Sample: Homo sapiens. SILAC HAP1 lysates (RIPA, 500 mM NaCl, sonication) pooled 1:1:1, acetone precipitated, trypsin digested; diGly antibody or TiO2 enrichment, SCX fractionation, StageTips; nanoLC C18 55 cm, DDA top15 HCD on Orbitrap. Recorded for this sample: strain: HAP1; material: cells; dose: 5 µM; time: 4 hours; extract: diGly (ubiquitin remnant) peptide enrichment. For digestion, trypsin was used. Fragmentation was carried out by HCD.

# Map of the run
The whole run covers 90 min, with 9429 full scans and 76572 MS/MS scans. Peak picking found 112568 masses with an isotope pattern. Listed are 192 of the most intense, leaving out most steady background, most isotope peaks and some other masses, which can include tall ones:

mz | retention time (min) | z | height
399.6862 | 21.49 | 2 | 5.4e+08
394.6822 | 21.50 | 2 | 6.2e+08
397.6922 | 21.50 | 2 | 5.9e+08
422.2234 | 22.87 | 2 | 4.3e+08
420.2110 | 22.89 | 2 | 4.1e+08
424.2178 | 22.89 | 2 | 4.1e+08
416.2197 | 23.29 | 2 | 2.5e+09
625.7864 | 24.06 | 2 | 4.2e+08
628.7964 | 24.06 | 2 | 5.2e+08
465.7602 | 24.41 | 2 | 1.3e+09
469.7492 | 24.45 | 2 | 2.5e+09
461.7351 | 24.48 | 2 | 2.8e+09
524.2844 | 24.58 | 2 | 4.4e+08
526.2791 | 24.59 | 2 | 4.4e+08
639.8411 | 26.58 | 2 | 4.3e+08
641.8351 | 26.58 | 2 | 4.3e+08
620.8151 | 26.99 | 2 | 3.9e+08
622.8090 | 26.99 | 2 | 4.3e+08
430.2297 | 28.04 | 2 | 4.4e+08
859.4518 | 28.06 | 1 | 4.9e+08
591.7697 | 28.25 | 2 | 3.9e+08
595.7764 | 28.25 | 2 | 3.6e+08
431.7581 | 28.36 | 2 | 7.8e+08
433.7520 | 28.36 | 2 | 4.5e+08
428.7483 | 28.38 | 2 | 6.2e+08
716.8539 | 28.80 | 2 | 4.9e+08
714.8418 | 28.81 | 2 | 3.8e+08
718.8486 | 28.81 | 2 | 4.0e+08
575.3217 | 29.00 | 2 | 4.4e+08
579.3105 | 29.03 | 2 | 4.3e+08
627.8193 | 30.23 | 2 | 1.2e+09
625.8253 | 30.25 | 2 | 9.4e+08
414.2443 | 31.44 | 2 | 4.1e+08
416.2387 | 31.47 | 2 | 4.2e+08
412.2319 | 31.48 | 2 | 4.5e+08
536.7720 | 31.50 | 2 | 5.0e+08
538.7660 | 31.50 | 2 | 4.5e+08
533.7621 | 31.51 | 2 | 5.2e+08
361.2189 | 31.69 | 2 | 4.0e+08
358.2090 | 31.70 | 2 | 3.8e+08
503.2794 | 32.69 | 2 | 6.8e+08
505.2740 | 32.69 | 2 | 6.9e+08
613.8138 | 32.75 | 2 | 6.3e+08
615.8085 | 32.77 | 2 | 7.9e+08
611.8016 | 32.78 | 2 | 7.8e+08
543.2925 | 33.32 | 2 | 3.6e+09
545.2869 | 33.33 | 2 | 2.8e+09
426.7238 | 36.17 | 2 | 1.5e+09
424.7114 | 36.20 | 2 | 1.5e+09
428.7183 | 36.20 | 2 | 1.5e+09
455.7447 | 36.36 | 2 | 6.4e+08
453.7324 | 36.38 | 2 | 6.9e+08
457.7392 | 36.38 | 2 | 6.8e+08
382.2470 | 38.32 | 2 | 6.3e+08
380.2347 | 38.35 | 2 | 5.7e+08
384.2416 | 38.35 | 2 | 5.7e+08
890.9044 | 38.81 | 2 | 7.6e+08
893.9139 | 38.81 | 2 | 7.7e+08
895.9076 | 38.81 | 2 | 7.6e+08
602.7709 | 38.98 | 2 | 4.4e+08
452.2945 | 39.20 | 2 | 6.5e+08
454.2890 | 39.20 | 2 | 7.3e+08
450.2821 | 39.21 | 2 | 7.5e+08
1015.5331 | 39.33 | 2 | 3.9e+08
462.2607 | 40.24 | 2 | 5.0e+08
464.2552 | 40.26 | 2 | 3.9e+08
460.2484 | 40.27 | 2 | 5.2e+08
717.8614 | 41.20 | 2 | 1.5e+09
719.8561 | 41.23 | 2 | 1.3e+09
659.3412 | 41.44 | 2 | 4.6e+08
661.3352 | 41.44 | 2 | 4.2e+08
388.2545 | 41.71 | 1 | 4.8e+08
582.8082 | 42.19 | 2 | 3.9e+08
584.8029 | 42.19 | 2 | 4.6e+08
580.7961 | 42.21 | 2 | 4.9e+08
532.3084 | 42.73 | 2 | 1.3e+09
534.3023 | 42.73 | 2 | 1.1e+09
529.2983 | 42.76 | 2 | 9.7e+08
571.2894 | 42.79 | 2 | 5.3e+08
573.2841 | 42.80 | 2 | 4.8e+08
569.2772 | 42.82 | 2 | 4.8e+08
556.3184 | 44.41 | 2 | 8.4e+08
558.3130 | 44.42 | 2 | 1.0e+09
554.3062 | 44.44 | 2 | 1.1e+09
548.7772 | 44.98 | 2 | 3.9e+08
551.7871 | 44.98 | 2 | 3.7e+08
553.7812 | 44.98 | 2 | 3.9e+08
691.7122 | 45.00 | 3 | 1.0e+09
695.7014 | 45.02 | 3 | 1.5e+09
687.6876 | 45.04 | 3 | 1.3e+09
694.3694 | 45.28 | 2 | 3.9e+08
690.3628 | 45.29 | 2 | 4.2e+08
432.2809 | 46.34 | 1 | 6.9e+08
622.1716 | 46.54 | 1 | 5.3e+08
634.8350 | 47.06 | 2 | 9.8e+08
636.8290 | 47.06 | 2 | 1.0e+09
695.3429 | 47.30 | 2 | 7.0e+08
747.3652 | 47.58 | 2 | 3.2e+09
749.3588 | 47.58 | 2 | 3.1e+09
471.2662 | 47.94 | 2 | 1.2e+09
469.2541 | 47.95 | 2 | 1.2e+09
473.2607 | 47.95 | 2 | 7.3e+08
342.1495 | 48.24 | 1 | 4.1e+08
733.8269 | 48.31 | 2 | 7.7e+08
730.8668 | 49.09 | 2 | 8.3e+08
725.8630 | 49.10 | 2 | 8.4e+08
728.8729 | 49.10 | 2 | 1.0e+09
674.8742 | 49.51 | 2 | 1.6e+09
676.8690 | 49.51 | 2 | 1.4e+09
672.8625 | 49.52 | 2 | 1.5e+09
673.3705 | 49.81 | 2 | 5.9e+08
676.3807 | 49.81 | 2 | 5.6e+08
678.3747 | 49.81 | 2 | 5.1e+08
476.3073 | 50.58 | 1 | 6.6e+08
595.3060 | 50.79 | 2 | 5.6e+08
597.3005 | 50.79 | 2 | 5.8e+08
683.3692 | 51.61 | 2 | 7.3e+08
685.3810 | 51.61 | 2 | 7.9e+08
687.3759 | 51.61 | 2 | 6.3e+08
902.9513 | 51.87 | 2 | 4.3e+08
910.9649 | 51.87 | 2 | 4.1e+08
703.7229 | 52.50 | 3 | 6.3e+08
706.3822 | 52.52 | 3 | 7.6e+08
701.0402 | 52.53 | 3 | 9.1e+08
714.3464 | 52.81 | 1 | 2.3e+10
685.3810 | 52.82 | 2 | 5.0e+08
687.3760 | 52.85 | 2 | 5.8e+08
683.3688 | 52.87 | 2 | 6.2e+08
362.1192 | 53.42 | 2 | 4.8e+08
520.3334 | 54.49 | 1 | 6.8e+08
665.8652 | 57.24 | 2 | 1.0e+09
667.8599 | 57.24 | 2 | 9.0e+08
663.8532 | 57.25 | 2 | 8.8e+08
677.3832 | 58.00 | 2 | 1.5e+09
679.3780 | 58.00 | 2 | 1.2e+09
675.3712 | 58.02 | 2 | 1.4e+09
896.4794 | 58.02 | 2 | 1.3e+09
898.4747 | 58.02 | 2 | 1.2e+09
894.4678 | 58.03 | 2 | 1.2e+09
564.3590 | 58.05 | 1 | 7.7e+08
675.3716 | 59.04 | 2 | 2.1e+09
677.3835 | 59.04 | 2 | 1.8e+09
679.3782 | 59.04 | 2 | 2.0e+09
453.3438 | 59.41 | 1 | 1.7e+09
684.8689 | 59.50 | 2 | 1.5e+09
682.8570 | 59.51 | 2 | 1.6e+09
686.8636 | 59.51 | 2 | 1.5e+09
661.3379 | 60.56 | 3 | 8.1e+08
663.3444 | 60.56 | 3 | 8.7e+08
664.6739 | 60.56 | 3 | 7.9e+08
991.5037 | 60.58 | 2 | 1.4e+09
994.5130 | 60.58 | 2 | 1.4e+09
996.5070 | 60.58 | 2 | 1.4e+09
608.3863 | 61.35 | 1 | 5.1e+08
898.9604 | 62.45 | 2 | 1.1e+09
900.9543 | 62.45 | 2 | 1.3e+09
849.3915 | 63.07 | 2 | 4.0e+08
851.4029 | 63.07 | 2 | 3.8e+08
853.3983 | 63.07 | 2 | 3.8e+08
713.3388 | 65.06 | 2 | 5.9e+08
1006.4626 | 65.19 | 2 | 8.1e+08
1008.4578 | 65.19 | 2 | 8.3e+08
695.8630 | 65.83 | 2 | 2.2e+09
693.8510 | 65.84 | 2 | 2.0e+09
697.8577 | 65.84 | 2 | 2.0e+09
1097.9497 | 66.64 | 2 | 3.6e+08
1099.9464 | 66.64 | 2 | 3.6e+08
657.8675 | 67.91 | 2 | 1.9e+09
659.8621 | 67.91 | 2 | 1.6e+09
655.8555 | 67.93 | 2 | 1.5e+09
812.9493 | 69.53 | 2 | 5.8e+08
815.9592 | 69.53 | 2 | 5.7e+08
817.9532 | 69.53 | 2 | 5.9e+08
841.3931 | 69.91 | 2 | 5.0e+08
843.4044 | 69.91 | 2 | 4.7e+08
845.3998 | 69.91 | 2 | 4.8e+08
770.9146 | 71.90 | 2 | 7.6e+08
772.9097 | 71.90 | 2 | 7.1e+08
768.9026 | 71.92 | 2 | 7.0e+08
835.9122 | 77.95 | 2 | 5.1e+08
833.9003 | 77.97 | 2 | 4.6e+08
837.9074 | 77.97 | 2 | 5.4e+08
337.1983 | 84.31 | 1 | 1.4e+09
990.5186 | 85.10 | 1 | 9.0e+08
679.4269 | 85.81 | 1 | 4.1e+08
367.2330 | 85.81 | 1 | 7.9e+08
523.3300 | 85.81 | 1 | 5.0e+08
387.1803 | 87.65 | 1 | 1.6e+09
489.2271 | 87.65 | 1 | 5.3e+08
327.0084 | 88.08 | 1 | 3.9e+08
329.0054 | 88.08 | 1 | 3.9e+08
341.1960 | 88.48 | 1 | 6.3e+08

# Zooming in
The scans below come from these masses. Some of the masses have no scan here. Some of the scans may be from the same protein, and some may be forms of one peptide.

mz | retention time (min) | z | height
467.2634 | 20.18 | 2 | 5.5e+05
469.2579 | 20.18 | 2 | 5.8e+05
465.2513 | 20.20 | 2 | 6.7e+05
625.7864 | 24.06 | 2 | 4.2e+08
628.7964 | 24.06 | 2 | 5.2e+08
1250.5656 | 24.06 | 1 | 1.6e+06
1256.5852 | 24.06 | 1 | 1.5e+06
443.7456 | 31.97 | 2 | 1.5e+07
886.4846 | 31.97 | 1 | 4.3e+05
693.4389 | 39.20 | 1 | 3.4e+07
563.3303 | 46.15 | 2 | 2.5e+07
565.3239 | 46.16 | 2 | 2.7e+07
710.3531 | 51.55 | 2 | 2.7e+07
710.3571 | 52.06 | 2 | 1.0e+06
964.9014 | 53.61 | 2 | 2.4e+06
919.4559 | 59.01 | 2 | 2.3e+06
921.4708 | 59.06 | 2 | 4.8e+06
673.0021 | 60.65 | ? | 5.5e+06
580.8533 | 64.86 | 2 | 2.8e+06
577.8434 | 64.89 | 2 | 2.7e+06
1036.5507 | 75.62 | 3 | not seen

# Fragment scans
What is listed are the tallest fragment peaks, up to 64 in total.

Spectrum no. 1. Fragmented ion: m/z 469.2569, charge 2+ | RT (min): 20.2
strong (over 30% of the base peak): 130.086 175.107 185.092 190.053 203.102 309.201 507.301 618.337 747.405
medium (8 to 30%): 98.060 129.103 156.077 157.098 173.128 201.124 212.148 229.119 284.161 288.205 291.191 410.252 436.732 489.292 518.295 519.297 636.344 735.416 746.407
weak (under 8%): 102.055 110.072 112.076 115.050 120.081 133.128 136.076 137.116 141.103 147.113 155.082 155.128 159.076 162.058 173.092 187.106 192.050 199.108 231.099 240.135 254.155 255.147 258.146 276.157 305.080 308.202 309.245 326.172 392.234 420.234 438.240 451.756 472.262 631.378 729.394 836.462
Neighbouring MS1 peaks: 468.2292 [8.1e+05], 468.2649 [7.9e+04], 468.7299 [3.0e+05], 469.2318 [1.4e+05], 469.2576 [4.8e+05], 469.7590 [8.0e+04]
Candidates:
#1 TTVEPTPGK[Label:13C(6)15N(2)] | 99%
Protein: Echinoderm microtubule-associated protein-like 4 (EML4, Q9HC35)
Fragment ions:
102.055,imm E
137.116,y1-H2O
155.082,internal PG
155.128,y1
173.128,internal TV-CO
175.107,a2
185.092,b2-H2O
199.108,internal PT
201.124,internal TV
203.102,b2
212.148,y2
229.119,internal VE
254.155,y5++
284.161,b3-H2O
291.191,y3-H2O
309.201,y3
326.172,internal VEP
392.234,y4-H2O
410.252,y4
489.292,y5-H2O
507.301,y5
618.337,y6-H2O
636.344,y6
735.416,y7
836.462,y8

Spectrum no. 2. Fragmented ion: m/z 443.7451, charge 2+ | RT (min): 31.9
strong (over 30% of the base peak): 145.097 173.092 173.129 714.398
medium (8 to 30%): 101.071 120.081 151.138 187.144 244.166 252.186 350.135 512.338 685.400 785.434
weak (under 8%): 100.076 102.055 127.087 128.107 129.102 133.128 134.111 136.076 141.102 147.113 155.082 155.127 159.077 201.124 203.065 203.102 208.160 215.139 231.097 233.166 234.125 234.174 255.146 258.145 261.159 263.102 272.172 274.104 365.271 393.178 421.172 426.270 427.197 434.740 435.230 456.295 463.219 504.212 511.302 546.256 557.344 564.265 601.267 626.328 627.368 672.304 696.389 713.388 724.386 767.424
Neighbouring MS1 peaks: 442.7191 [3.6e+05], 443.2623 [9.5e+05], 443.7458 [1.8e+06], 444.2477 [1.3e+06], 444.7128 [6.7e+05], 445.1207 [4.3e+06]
Candidates:
#1 TASDFITK[Label:2H(4)] | 99%
Protein: Gelsolin (GSN, P06396)
Fragment ions:
120.081,imm F
133.128,y1-H2O
134.111,y1-NH3
145.097,a2
151.138,y1
155.082,b2-H2O
159.077,internal AS
173.092,b2
187.144,internal IT-CO
203.065,internal SD
215.139,internal IT
233.166,internal FI-CO
234.174,y2-H2O
252.186,y2
261.159,internal FI
263.102,internal DF
274.104,internal ASD
350.135,internal SDF
365.271,y3
421.172,internal ASDF
434.740,precursor-H2O++
435.230,precursor-NH3++
463.219,internal SDFI
504.212,b5-H2O
512.338,y4
627.368,y5
696.389,y6-H2O
714.398,y6
767.424,y7-H2O
785.434,y7

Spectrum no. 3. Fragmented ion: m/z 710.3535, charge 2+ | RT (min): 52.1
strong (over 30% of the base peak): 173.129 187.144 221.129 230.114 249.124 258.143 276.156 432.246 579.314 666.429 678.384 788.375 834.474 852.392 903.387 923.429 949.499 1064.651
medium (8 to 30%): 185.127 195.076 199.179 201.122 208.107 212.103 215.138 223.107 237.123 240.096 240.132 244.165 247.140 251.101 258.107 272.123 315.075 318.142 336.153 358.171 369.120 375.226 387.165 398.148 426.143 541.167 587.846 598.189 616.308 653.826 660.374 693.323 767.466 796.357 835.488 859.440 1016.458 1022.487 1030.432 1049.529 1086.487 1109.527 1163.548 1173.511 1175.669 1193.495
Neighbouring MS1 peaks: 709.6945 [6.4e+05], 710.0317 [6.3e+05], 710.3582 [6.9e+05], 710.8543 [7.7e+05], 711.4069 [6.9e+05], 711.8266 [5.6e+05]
Candidates:
#1 C[+125.0477]K[+114.0429]DGVVFGVEK | 90%
Protein: Proteasome subunit alpha type-3 (PSMA3, P25788)
Fragment ions:
258.143,y2-H2O
272.123,internal DGV
276.156,y2
375.226,y3
432.246,y4
579.314,y5
660.374,y6-H2O
678.384,y6
834.474,y8
949.499,y9

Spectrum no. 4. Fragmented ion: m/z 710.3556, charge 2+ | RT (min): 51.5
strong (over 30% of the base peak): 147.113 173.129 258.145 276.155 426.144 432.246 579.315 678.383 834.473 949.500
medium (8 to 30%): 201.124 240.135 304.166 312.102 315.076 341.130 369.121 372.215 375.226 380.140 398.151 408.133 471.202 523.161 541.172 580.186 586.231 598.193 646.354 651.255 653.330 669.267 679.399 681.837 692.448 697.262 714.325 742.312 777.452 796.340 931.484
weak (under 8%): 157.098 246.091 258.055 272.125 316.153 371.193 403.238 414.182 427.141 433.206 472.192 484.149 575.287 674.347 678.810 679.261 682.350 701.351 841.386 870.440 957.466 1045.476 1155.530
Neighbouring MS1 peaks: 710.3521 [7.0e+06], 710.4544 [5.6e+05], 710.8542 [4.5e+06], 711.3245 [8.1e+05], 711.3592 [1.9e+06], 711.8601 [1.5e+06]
The same precursor as scan 3. Shared peaks include that scan's y2, y3, y4, y5, y6, y8 and y9.
Candidates:
#1 C[+125.0477]K[+114.0429]DGVVFGVEK | 90%
Protein: Proteasome subunit alpha type-3 (PSMA3, P25788)
Fragment ions:
147.113,y1
157.098,internal GV
258.145,y2-H2O
272.125,internal DGV
276.155,y2
304.166,internal VFG
371.193,internal DGVV
375.226,y3
432.246,y4
433.206,internal FGVE
471.202,b2
579.315,y5
586.231,b3
678.383,y6
701.351,precursor-H2O++
777.452,y7
834.473,y8
841.386,b6
931.484,y9-H2O
949.500,y9
1045.476,b8

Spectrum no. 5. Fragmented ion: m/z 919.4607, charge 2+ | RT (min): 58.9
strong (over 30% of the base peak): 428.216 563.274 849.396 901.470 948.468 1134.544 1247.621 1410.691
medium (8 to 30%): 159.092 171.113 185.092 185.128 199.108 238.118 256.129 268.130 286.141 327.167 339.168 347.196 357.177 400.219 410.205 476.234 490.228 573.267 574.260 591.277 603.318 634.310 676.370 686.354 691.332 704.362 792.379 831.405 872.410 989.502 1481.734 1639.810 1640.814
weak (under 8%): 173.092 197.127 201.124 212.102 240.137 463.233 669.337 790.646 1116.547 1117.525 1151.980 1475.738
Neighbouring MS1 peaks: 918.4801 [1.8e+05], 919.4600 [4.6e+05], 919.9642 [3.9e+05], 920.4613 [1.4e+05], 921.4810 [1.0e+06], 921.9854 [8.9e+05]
Candidates:
#1 TPSAAYLWVGTGASEAEK | 90%
Protein: Gelsolin (GSN, P06396)
Fragment ions:
159.092,imm W
171.113,a2
185.092,internal PS
199.108,b2
238.118,internal PSA-H2O
256.129,internal PSA
268.130,b3-H2O
286.141,b3
327.167,internal PSAA
339.168,b4-H2O
347.196,y3
357.177,b4
400.219,a5
410.205,b5-H2O
428.216,b5
463.233,internal YLW
476.234,y4
490.228,internal PSAAY
563.274,y5
573.267,b6-H2O
591.277,b6
603.318,internal PSAAYL
634.310,y6
676.370,a7
686.354,b7-H2O
691.332,y7
704.362,b7
792.379,y8
849.396,y9
948.468,y10
989.502,b9
1116.547,y11-H2O
1117.525,y11-NH3
1134.544,y11
1247.621,y12
1410.691,y13
1481.734,y14
1639.810,y16
1640.814,y16 13C

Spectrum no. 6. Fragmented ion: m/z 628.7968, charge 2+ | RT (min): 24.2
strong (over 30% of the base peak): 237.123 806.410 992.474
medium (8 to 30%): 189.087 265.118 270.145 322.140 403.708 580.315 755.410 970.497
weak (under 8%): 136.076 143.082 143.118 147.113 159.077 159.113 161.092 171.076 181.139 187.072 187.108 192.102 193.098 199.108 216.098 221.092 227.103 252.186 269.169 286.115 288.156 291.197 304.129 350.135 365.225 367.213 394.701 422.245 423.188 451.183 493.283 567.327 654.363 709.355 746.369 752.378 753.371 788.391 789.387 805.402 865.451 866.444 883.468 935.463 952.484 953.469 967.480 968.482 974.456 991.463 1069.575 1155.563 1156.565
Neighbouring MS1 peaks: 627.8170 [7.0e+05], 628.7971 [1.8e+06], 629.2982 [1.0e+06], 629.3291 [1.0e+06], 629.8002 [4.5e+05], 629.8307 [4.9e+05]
Candidates:
#1 TYGEPESAGPSR[Label:13C(6)] | 99%
Protein: Emerin (EMD, P50402)
Fragment ions:
136.076,imm Y
159.077,internal SA
181.139,y1
187.072,internal GE
193.098,internal YG-CO
199.108,internal EP-CO
216.098,internal SAG
221.092,internal YG
227.103,internal EP
237.123,a2
265.118,b2
304.129,b3-H2O
322.140,b3
350.135,internal YGE
365.225,y3
394.701,y8-H2O++
403.708,y8++
422.245,y4
423.188,a4
451.183,b4
493.283,y5
580.315,y6
709.355,y7
789.387,y8-NH3
806.410,y8
974.456,y10-H2O
992.474,y10

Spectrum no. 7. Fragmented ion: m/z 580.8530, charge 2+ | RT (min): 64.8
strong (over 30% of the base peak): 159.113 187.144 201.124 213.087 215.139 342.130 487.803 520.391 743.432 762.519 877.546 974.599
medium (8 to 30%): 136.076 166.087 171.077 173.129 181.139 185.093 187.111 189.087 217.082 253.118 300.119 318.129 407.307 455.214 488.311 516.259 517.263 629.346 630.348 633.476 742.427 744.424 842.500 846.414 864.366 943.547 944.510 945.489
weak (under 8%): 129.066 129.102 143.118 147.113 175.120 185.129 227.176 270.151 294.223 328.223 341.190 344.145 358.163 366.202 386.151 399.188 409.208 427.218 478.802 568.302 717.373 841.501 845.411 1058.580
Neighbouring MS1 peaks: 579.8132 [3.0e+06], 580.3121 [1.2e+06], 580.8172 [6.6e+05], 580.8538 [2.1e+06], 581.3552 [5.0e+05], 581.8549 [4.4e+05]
Candidates:
#1 SVPDEIILLR[Label:13C(6)] | 99%
Protein: Leucine-rich repeat-containing protein 40 (LRRC40, Q9H9A6)
Fragment ions:
159.113,a2
181.139,y1
294.223,y2
342.130,internal PDE
358.163,internal DEI
399.188,b4
407.307,y3
455.214,internal PDEI
478.802,y8-H2O++
487.803,y8++
520.391,y4
568.302,internal PDEII
633.476,y5
762.519,y6
877.546,y7
974.599,y8

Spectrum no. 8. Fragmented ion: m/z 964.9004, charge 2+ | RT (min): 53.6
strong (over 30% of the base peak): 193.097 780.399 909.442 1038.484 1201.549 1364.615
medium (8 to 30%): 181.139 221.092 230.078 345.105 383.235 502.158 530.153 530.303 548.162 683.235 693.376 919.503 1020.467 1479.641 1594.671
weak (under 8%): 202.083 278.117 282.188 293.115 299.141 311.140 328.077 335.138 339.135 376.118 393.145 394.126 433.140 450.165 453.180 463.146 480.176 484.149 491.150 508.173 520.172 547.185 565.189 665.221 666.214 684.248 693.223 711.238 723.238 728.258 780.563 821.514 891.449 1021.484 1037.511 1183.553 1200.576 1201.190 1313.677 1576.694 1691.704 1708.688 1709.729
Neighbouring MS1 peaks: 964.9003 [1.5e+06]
Candidates:
#1 GYNDDYYEESYFTTR[Label:13C(6)] | 99%
Protein: Emerin (EMD, P50402)
Fragment ions:
181.139,y1
193.097,a2
202.083,internal ND-CO
221.092,b2
230.078,internal ND
278.117,internal YN
282.188,y2
293.115,internal YE
311.140,internal YF
335.138,b3
345.105,internal NDD
383.235,y3
394.126,internal DDY
433.140,b4-NH3
450.165,b4
530.303,y4
547.185,b5-H2O
548.162,b5-NH3
565.189,b5
728.258,b6
780.399,y6
909.442,y7
1020.467,y8-H2O
1038.484,y8
1201.549,y9
1364.615,y10
1479.641,y11
1594.671,y12

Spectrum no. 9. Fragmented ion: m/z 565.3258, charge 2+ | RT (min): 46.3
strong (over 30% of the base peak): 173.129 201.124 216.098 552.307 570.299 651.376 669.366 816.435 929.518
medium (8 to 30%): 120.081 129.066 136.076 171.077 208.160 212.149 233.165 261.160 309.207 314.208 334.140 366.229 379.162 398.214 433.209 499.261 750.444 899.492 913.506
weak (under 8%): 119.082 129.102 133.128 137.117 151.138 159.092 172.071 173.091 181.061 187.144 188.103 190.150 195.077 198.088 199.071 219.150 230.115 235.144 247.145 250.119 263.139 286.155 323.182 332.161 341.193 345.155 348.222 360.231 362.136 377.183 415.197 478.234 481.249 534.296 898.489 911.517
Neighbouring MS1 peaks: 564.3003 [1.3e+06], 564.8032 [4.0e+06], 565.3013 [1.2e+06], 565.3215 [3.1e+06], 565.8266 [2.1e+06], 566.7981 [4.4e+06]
Candidates:
#1 TVIFVATGEGK[Label:13C(6)15N(2)] | 90%
Protein: 6-phosphogluconolactonase (PGLS, O95336)
Fragment ions:
120.081,imm F
137.117,y1-H2O
173.091,internal AT
173.129,a2
201.124,b2
212.149,y2
219.150,internal FV-CO
230.115,internal ATG
233.165,internal IF-CO
247.145,internal FV
261.160,internal IF
314.208,b3
323.182,y3-H2O
341.193,y3
360.231,internal VIF
398.214,y4
481.249,y5-H2O
499.261,y5
570.299,y6
669.366,y7
816.435,y8
911.517,y9-H2O
929.518,y9

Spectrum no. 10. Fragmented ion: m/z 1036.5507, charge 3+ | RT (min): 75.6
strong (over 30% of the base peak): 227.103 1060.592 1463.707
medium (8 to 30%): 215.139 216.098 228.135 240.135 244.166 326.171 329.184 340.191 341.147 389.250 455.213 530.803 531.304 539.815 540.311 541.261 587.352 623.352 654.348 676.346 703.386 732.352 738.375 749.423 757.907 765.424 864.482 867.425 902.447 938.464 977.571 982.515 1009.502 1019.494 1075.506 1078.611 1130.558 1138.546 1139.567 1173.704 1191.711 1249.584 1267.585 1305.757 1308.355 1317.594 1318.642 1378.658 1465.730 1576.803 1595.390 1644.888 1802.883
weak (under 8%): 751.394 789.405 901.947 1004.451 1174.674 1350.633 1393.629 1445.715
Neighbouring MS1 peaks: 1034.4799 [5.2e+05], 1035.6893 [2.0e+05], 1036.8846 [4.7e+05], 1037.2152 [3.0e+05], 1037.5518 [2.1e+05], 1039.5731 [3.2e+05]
Candidates:
#1 LPIPESQVITINPELPVEEAAEDYAK[GG]K | 98%
Protein: 6-phosphogluconolactonase (PGLS, O95336)
Fragment ions:
215.139,internal IT
216.098,internal SQ
227.103,internal PE
228.135,internal QV
326.171,internal PVE
329.184,internal TIN
340.191,internal IPE
341.147,internal NPE
389.250,y2
455.213,internal PVEE
541.261,internal PESQV
623.352,y4
654.348,internal PESQVI
732.352,y12++
738.375,y5
765.424,b7
864.482,b8
867.425,y6
901.947,y15++
902.447,y15++ 13C
938.464,y7
977.571,b9
1009.502,y8
1060.592,b10-H2O
1078.611,b10
1138.546,y9
1173.704,b11-H2O
1174.674,b11-NH3
1191.711,b11
1249.584,y10-H2O
1267.585,y10
1305.757,b12
1445.715,y12-H2O
1463.707,y12
1576.803,y13
1802.883,y15

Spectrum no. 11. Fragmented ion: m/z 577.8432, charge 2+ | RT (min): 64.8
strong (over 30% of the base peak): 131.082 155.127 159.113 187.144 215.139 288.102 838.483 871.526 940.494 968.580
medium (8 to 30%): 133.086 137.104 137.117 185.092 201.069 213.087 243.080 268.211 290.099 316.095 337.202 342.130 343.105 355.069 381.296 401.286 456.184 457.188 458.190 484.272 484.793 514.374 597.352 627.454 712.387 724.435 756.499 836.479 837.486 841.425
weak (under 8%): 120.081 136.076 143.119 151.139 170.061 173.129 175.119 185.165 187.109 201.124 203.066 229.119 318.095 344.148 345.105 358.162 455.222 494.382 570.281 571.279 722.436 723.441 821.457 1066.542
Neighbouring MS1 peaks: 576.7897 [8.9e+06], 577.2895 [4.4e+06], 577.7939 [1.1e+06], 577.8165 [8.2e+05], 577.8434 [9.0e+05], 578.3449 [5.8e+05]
Relative to scan 7, this peptide measures about 6.02 Da lighter. Shifted by that mass: scan 7's y1 to 175.119, y3 to 401.286, y4 to 514.374, y5 to 627.454, y6 to 756.499.
Candidates:
#1 SVPDEIILLR | 99%
Protein: Leucine-rich repeat-containing protein 40 (LRRC40, Q9H9A6)
Fragment ions:
159.113,a2
175.119,y1
187.109,b2
401.286,y3
484.793,y8++
514.374,y4
627.454,y5
756.499,y6
871.526,y7
968.580,y8

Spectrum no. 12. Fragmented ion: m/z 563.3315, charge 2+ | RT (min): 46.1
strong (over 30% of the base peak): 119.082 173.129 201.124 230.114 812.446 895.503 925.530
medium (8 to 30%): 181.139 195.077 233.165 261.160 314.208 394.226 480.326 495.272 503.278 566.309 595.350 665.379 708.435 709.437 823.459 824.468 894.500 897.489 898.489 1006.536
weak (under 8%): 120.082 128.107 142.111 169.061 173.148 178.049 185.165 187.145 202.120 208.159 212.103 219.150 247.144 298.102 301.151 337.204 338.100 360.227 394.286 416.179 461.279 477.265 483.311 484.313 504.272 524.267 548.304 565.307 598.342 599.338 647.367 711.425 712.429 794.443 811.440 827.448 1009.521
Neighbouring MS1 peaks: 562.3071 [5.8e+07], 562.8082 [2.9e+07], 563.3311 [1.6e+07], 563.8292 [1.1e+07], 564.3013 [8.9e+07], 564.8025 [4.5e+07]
Compared with scan 9, the neutral mass is about 3.99 Da lighter. The peaks in common include that scan's b2 and b3. Moved by the same mass: that scan's y2 to 208.159, y3 to 337.204, y4 to 394.226, y5 to 495.272, y6 to 566.309.
Candidates:
#1 TVIFVATGEGK[Label:2H(4)] | 90%
Protein: 6-phosphogluconolactonase (PGLS, O95336)
Fragment ions:
120.082,imm F
173.129,a2
201.124,b2
208.159,y2
212.103,internal ATG-H2O
230.114,internal ATG
314.208,b3
337.204,y3
360.227,internal VIF
394.226,y4
461.279,b4
477.265,y5-H2O
495.272,y5
548.304,y6-H2O
566.309,y6
647.367,y7-H2O
665.379,y7
812.446,y8
925.530,y9

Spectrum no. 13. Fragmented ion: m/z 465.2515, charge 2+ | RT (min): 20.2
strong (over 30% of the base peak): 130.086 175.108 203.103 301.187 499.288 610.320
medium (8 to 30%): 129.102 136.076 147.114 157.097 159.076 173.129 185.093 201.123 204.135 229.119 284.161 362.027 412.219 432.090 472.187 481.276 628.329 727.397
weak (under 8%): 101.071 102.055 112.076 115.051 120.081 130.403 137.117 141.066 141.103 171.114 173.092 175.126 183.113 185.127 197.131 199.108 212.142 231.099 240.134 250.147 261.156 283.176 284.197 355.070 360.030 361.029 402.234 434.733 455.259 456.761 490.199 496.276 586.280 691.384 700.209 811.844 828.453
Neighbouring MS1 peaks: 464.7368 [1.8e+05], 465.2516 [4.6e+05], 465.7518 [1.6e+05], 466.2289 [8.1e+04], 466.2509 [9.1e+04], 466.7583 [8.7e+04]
Compared with scan 1, the neutral mass is about 8.01 Da lighter. The peaks in common include that scan's b2. Shifted by that mass: that scan's y1 to 147.114, y2 to 204.135, y3 to 301.187, y4 to 402.234, y5 to 499.288.
Candidates:
#1 TTVEPTPGK | 99%
Protein: Echinoderm microtubule-associated protein-like 4 (EML4, Q9HC35)
Fragment ions:
102.055,imm E
129.102,y1-H2O
130.086,y1-NH3
147.114,y1
171.114,internal PT-CO
173.129,internal TV-CO
175.108,a2
183.113,internal TV-H2O
185.093,b2-H2O
199.108,internal PT
201.123,internal TV
203.103,b2
204.135,y2
229.119,internal VE
250.147,y5++
283.176,y3-H2O
284.161,b3-H2O
301.187,y3
402.234,y4
481.276,y5-H2O
499.288,y5
610.320,y6-H2O
628.329,y6
727.397,y7
828.453,y8

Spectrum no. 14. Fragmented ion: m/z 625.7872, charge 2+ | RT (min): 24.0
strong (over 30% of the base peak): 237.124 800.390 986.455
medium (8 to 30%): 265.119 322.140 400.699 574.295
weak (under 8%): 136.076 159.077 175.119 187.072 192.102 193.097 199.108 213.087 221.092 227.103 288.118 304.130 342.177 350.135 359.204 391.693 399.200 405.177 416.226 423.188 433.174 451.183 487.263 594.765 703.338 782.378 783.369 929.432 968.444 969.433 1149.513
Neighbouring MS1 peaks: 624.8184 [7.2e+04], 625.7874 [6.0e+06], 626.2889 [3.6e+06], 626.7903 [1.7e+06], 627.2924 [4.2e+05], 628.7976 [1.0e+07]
Against scan 6, the neutral mass is about 6.02 Da lighter. Shared peaks include that scan's b2, b3 and b4. Shifted by that mass: scan 6's y1 to 175.119, y3 to 359.204, y4 to 416.226, y5 to 487.263, y6 to 574.295.
Candidates:
#1 TYGEPESAGPSR | 99%
Protein: Emerin (EMD, P50402)
Fragment ions:
136.076,imm Y
159.077,internal SA
175.119,y1
187.072,internal GE
193.097,internal YG-CO
199.108,internal EP-CO
221.092,internal YG
227.103,internal EP
237.124,a2
265.119,b2
288.118,internal ESA
304.130,b3-H2O
322.140,b3
342.177,y3-NH3
350.135,internal YGE
359.204,y3
391.693,y8-H2O++
399.200,y4-NH3
400.699,y8++
416.226,y4
423.188,a4
433.174,b4-H2O
451.183,b4
487.263,y5
574.295,y6
703.338,y7
782.378,y8-H2O
783.369,y8-NH3
800.390,y8
929.432,y9
968.444,y10-H2O
969.433,y10-NH3
986.455,y10
1149.513,y11

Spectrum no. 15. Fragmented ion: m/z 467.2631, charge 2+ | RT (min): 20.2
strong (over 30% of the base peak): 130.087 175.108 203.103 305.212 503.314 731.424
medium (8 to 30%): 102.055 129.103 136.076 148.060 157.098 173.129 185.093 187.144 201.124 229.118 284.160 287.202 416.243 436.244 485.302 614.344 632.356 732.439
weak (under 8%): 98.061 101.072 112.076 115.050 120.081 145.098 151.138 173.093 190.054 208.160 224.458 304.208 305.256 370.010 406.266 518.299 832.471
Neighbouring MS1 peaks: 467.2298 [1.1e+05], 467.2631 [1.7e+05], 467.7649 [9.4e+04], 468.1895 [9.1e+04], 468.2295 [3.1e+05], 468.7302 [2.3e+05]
Relative to scan 13, the neutral mass is about 4.02 Da heavier. Recurring here: scan 13's b2. Moved by the same mass: scan 13's y1 to 151.138, y2 to 208.160, y3 to 305.212, y4 to 406.266, y5 to 503.314.
Candidates:
#1 TTVEPTPGK[Label:2H(4)] | 99%
Protein: Echinoderm microtubule-associated protein-like 4 (EML4, Q9HC35)
Fragment ions:
102.055,imm E
151.138,y1
173.129,internal TV-CO
175.108,a2
185.093,b2-H2O
201.124,internal TV
203.103,b2
208.160,y2
229.118,internal VE
284.160,b3-H2O
287.202,y3-H2O
305.212,y3
406.266,y4
485.302,y5-H2O
503.314,y5
614.344,y6-H2O
632.356,y6
731.424,y7
832.471,y8

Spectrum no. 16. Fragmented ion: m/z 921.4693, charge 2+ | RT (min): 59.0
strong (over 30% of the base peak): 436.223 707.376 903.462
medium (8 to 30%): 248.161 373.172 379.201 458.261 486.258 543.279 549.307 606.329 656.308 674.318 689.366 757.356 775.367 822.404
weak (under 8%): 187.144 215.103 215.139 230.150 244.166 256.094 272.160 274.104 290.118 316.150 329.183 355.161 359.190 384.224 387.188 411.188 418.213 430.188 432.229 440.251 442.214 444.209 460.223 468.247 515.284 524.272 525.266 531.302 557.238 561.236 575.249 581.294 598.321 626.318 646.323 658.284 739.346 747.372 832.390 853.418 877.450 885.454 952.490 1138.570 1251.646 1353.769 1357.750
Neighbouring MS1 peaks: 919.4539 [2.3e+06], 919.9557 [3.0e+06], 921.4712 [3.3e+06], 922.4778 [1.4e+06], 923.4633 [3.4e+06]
Candidates:
#1 TPSAAYLWVGTGASEAEK[Label:2H(4)] | 30%
Protein: Gelsolin (GSN, P06396), if the peptide is right
Fragment ions:
418.213,y9-H2O++
626.318,y12++
822.404,y16++
853.418,y9
952.490,y10
1138.570,y11
1251.646,y12

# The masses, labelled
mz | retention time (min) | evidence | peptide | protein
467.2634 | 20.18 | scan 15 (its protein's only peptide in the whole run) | TTVEPTPGK[Label:2H(4)] | EML4 (rests on one peptide)
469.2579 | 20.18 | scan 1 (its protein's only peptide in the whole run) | TTVEPTPGK[Label:13C(6)15N(2)] | EML4 (rests on one peptide)
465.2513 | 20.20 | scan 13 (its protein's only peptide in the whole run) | TTVEPTPGK | EML4 (rests on one peptide)
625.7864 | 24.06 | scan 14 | TYGEPESAGPSR | EMD
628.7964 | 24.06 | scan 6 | TYGEPESAGPSR[Label:13C(6)] | EMD
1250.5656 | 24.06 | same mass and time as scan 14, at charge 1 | TYGEPESAGPSR | EMD
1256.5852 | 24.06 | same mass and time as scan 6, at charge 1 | TYGEPESAGPSR[Label:13C(6)] | EMD
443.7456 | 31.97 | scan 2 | TASDFITK[Label:2H(4)] | GSN
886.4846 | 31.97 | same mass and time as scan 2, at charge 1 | TASDFITK[Label:2H(4)] | GSN
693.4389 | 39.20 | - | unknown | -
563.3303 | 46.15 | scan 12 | TVIFVATGEGK[Label:2H(4)] | PGLS
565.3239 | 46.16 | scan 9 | TVIFVATGEGK[Label:13C(6)15N(2)] | PGLS
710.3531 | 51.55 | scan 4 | C[+125.0477]K[+114.0429]DGVVFGVEK | PSMA3
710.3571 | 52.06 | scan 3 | C[+125.0477]K[+114.0429]DGVVFGVEK | PSMA3
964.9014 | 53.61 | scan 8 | GYNDDYYEESYFTTR[Label:13C(6)] | EMD
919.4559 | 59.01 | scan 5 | TPSAAYLWVGTGASEAEK | GSN
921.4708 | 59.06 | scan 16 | TPSAAYLWVGTGASEAEK[Label:2H(4)] (only a guess) | GSN, if the peptide is right
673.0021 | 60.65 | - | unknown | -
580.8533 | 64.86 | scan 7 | SVPDEIILLR[Label:13C(6)] | LRRC40
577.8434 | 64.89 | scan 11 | SVPDEIILLR | LRRC40
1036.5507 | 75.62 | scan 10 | LPIPESQVITINPELPVEEAAEDYAK[GG]K | PGLS

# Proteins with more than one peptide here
- Scans 2 and 5: 2 peptides of Gelsolin (GSN, P06396). These scans cover residues 361-368 and 598-615 of its 782 residues. Scan 16 may belong here too.
- Scans 6, 8 and 14: 2 peptides of Emerin (EMD, P50402). These scans cover residues 89-115 of its 254 residues.
- Scans 9, 10 and 12: 2 peptides of 6-phosphogluconolactonase (PGLS, O95336). These scans cover residues 103-129 and 198-208 of its 258 residues.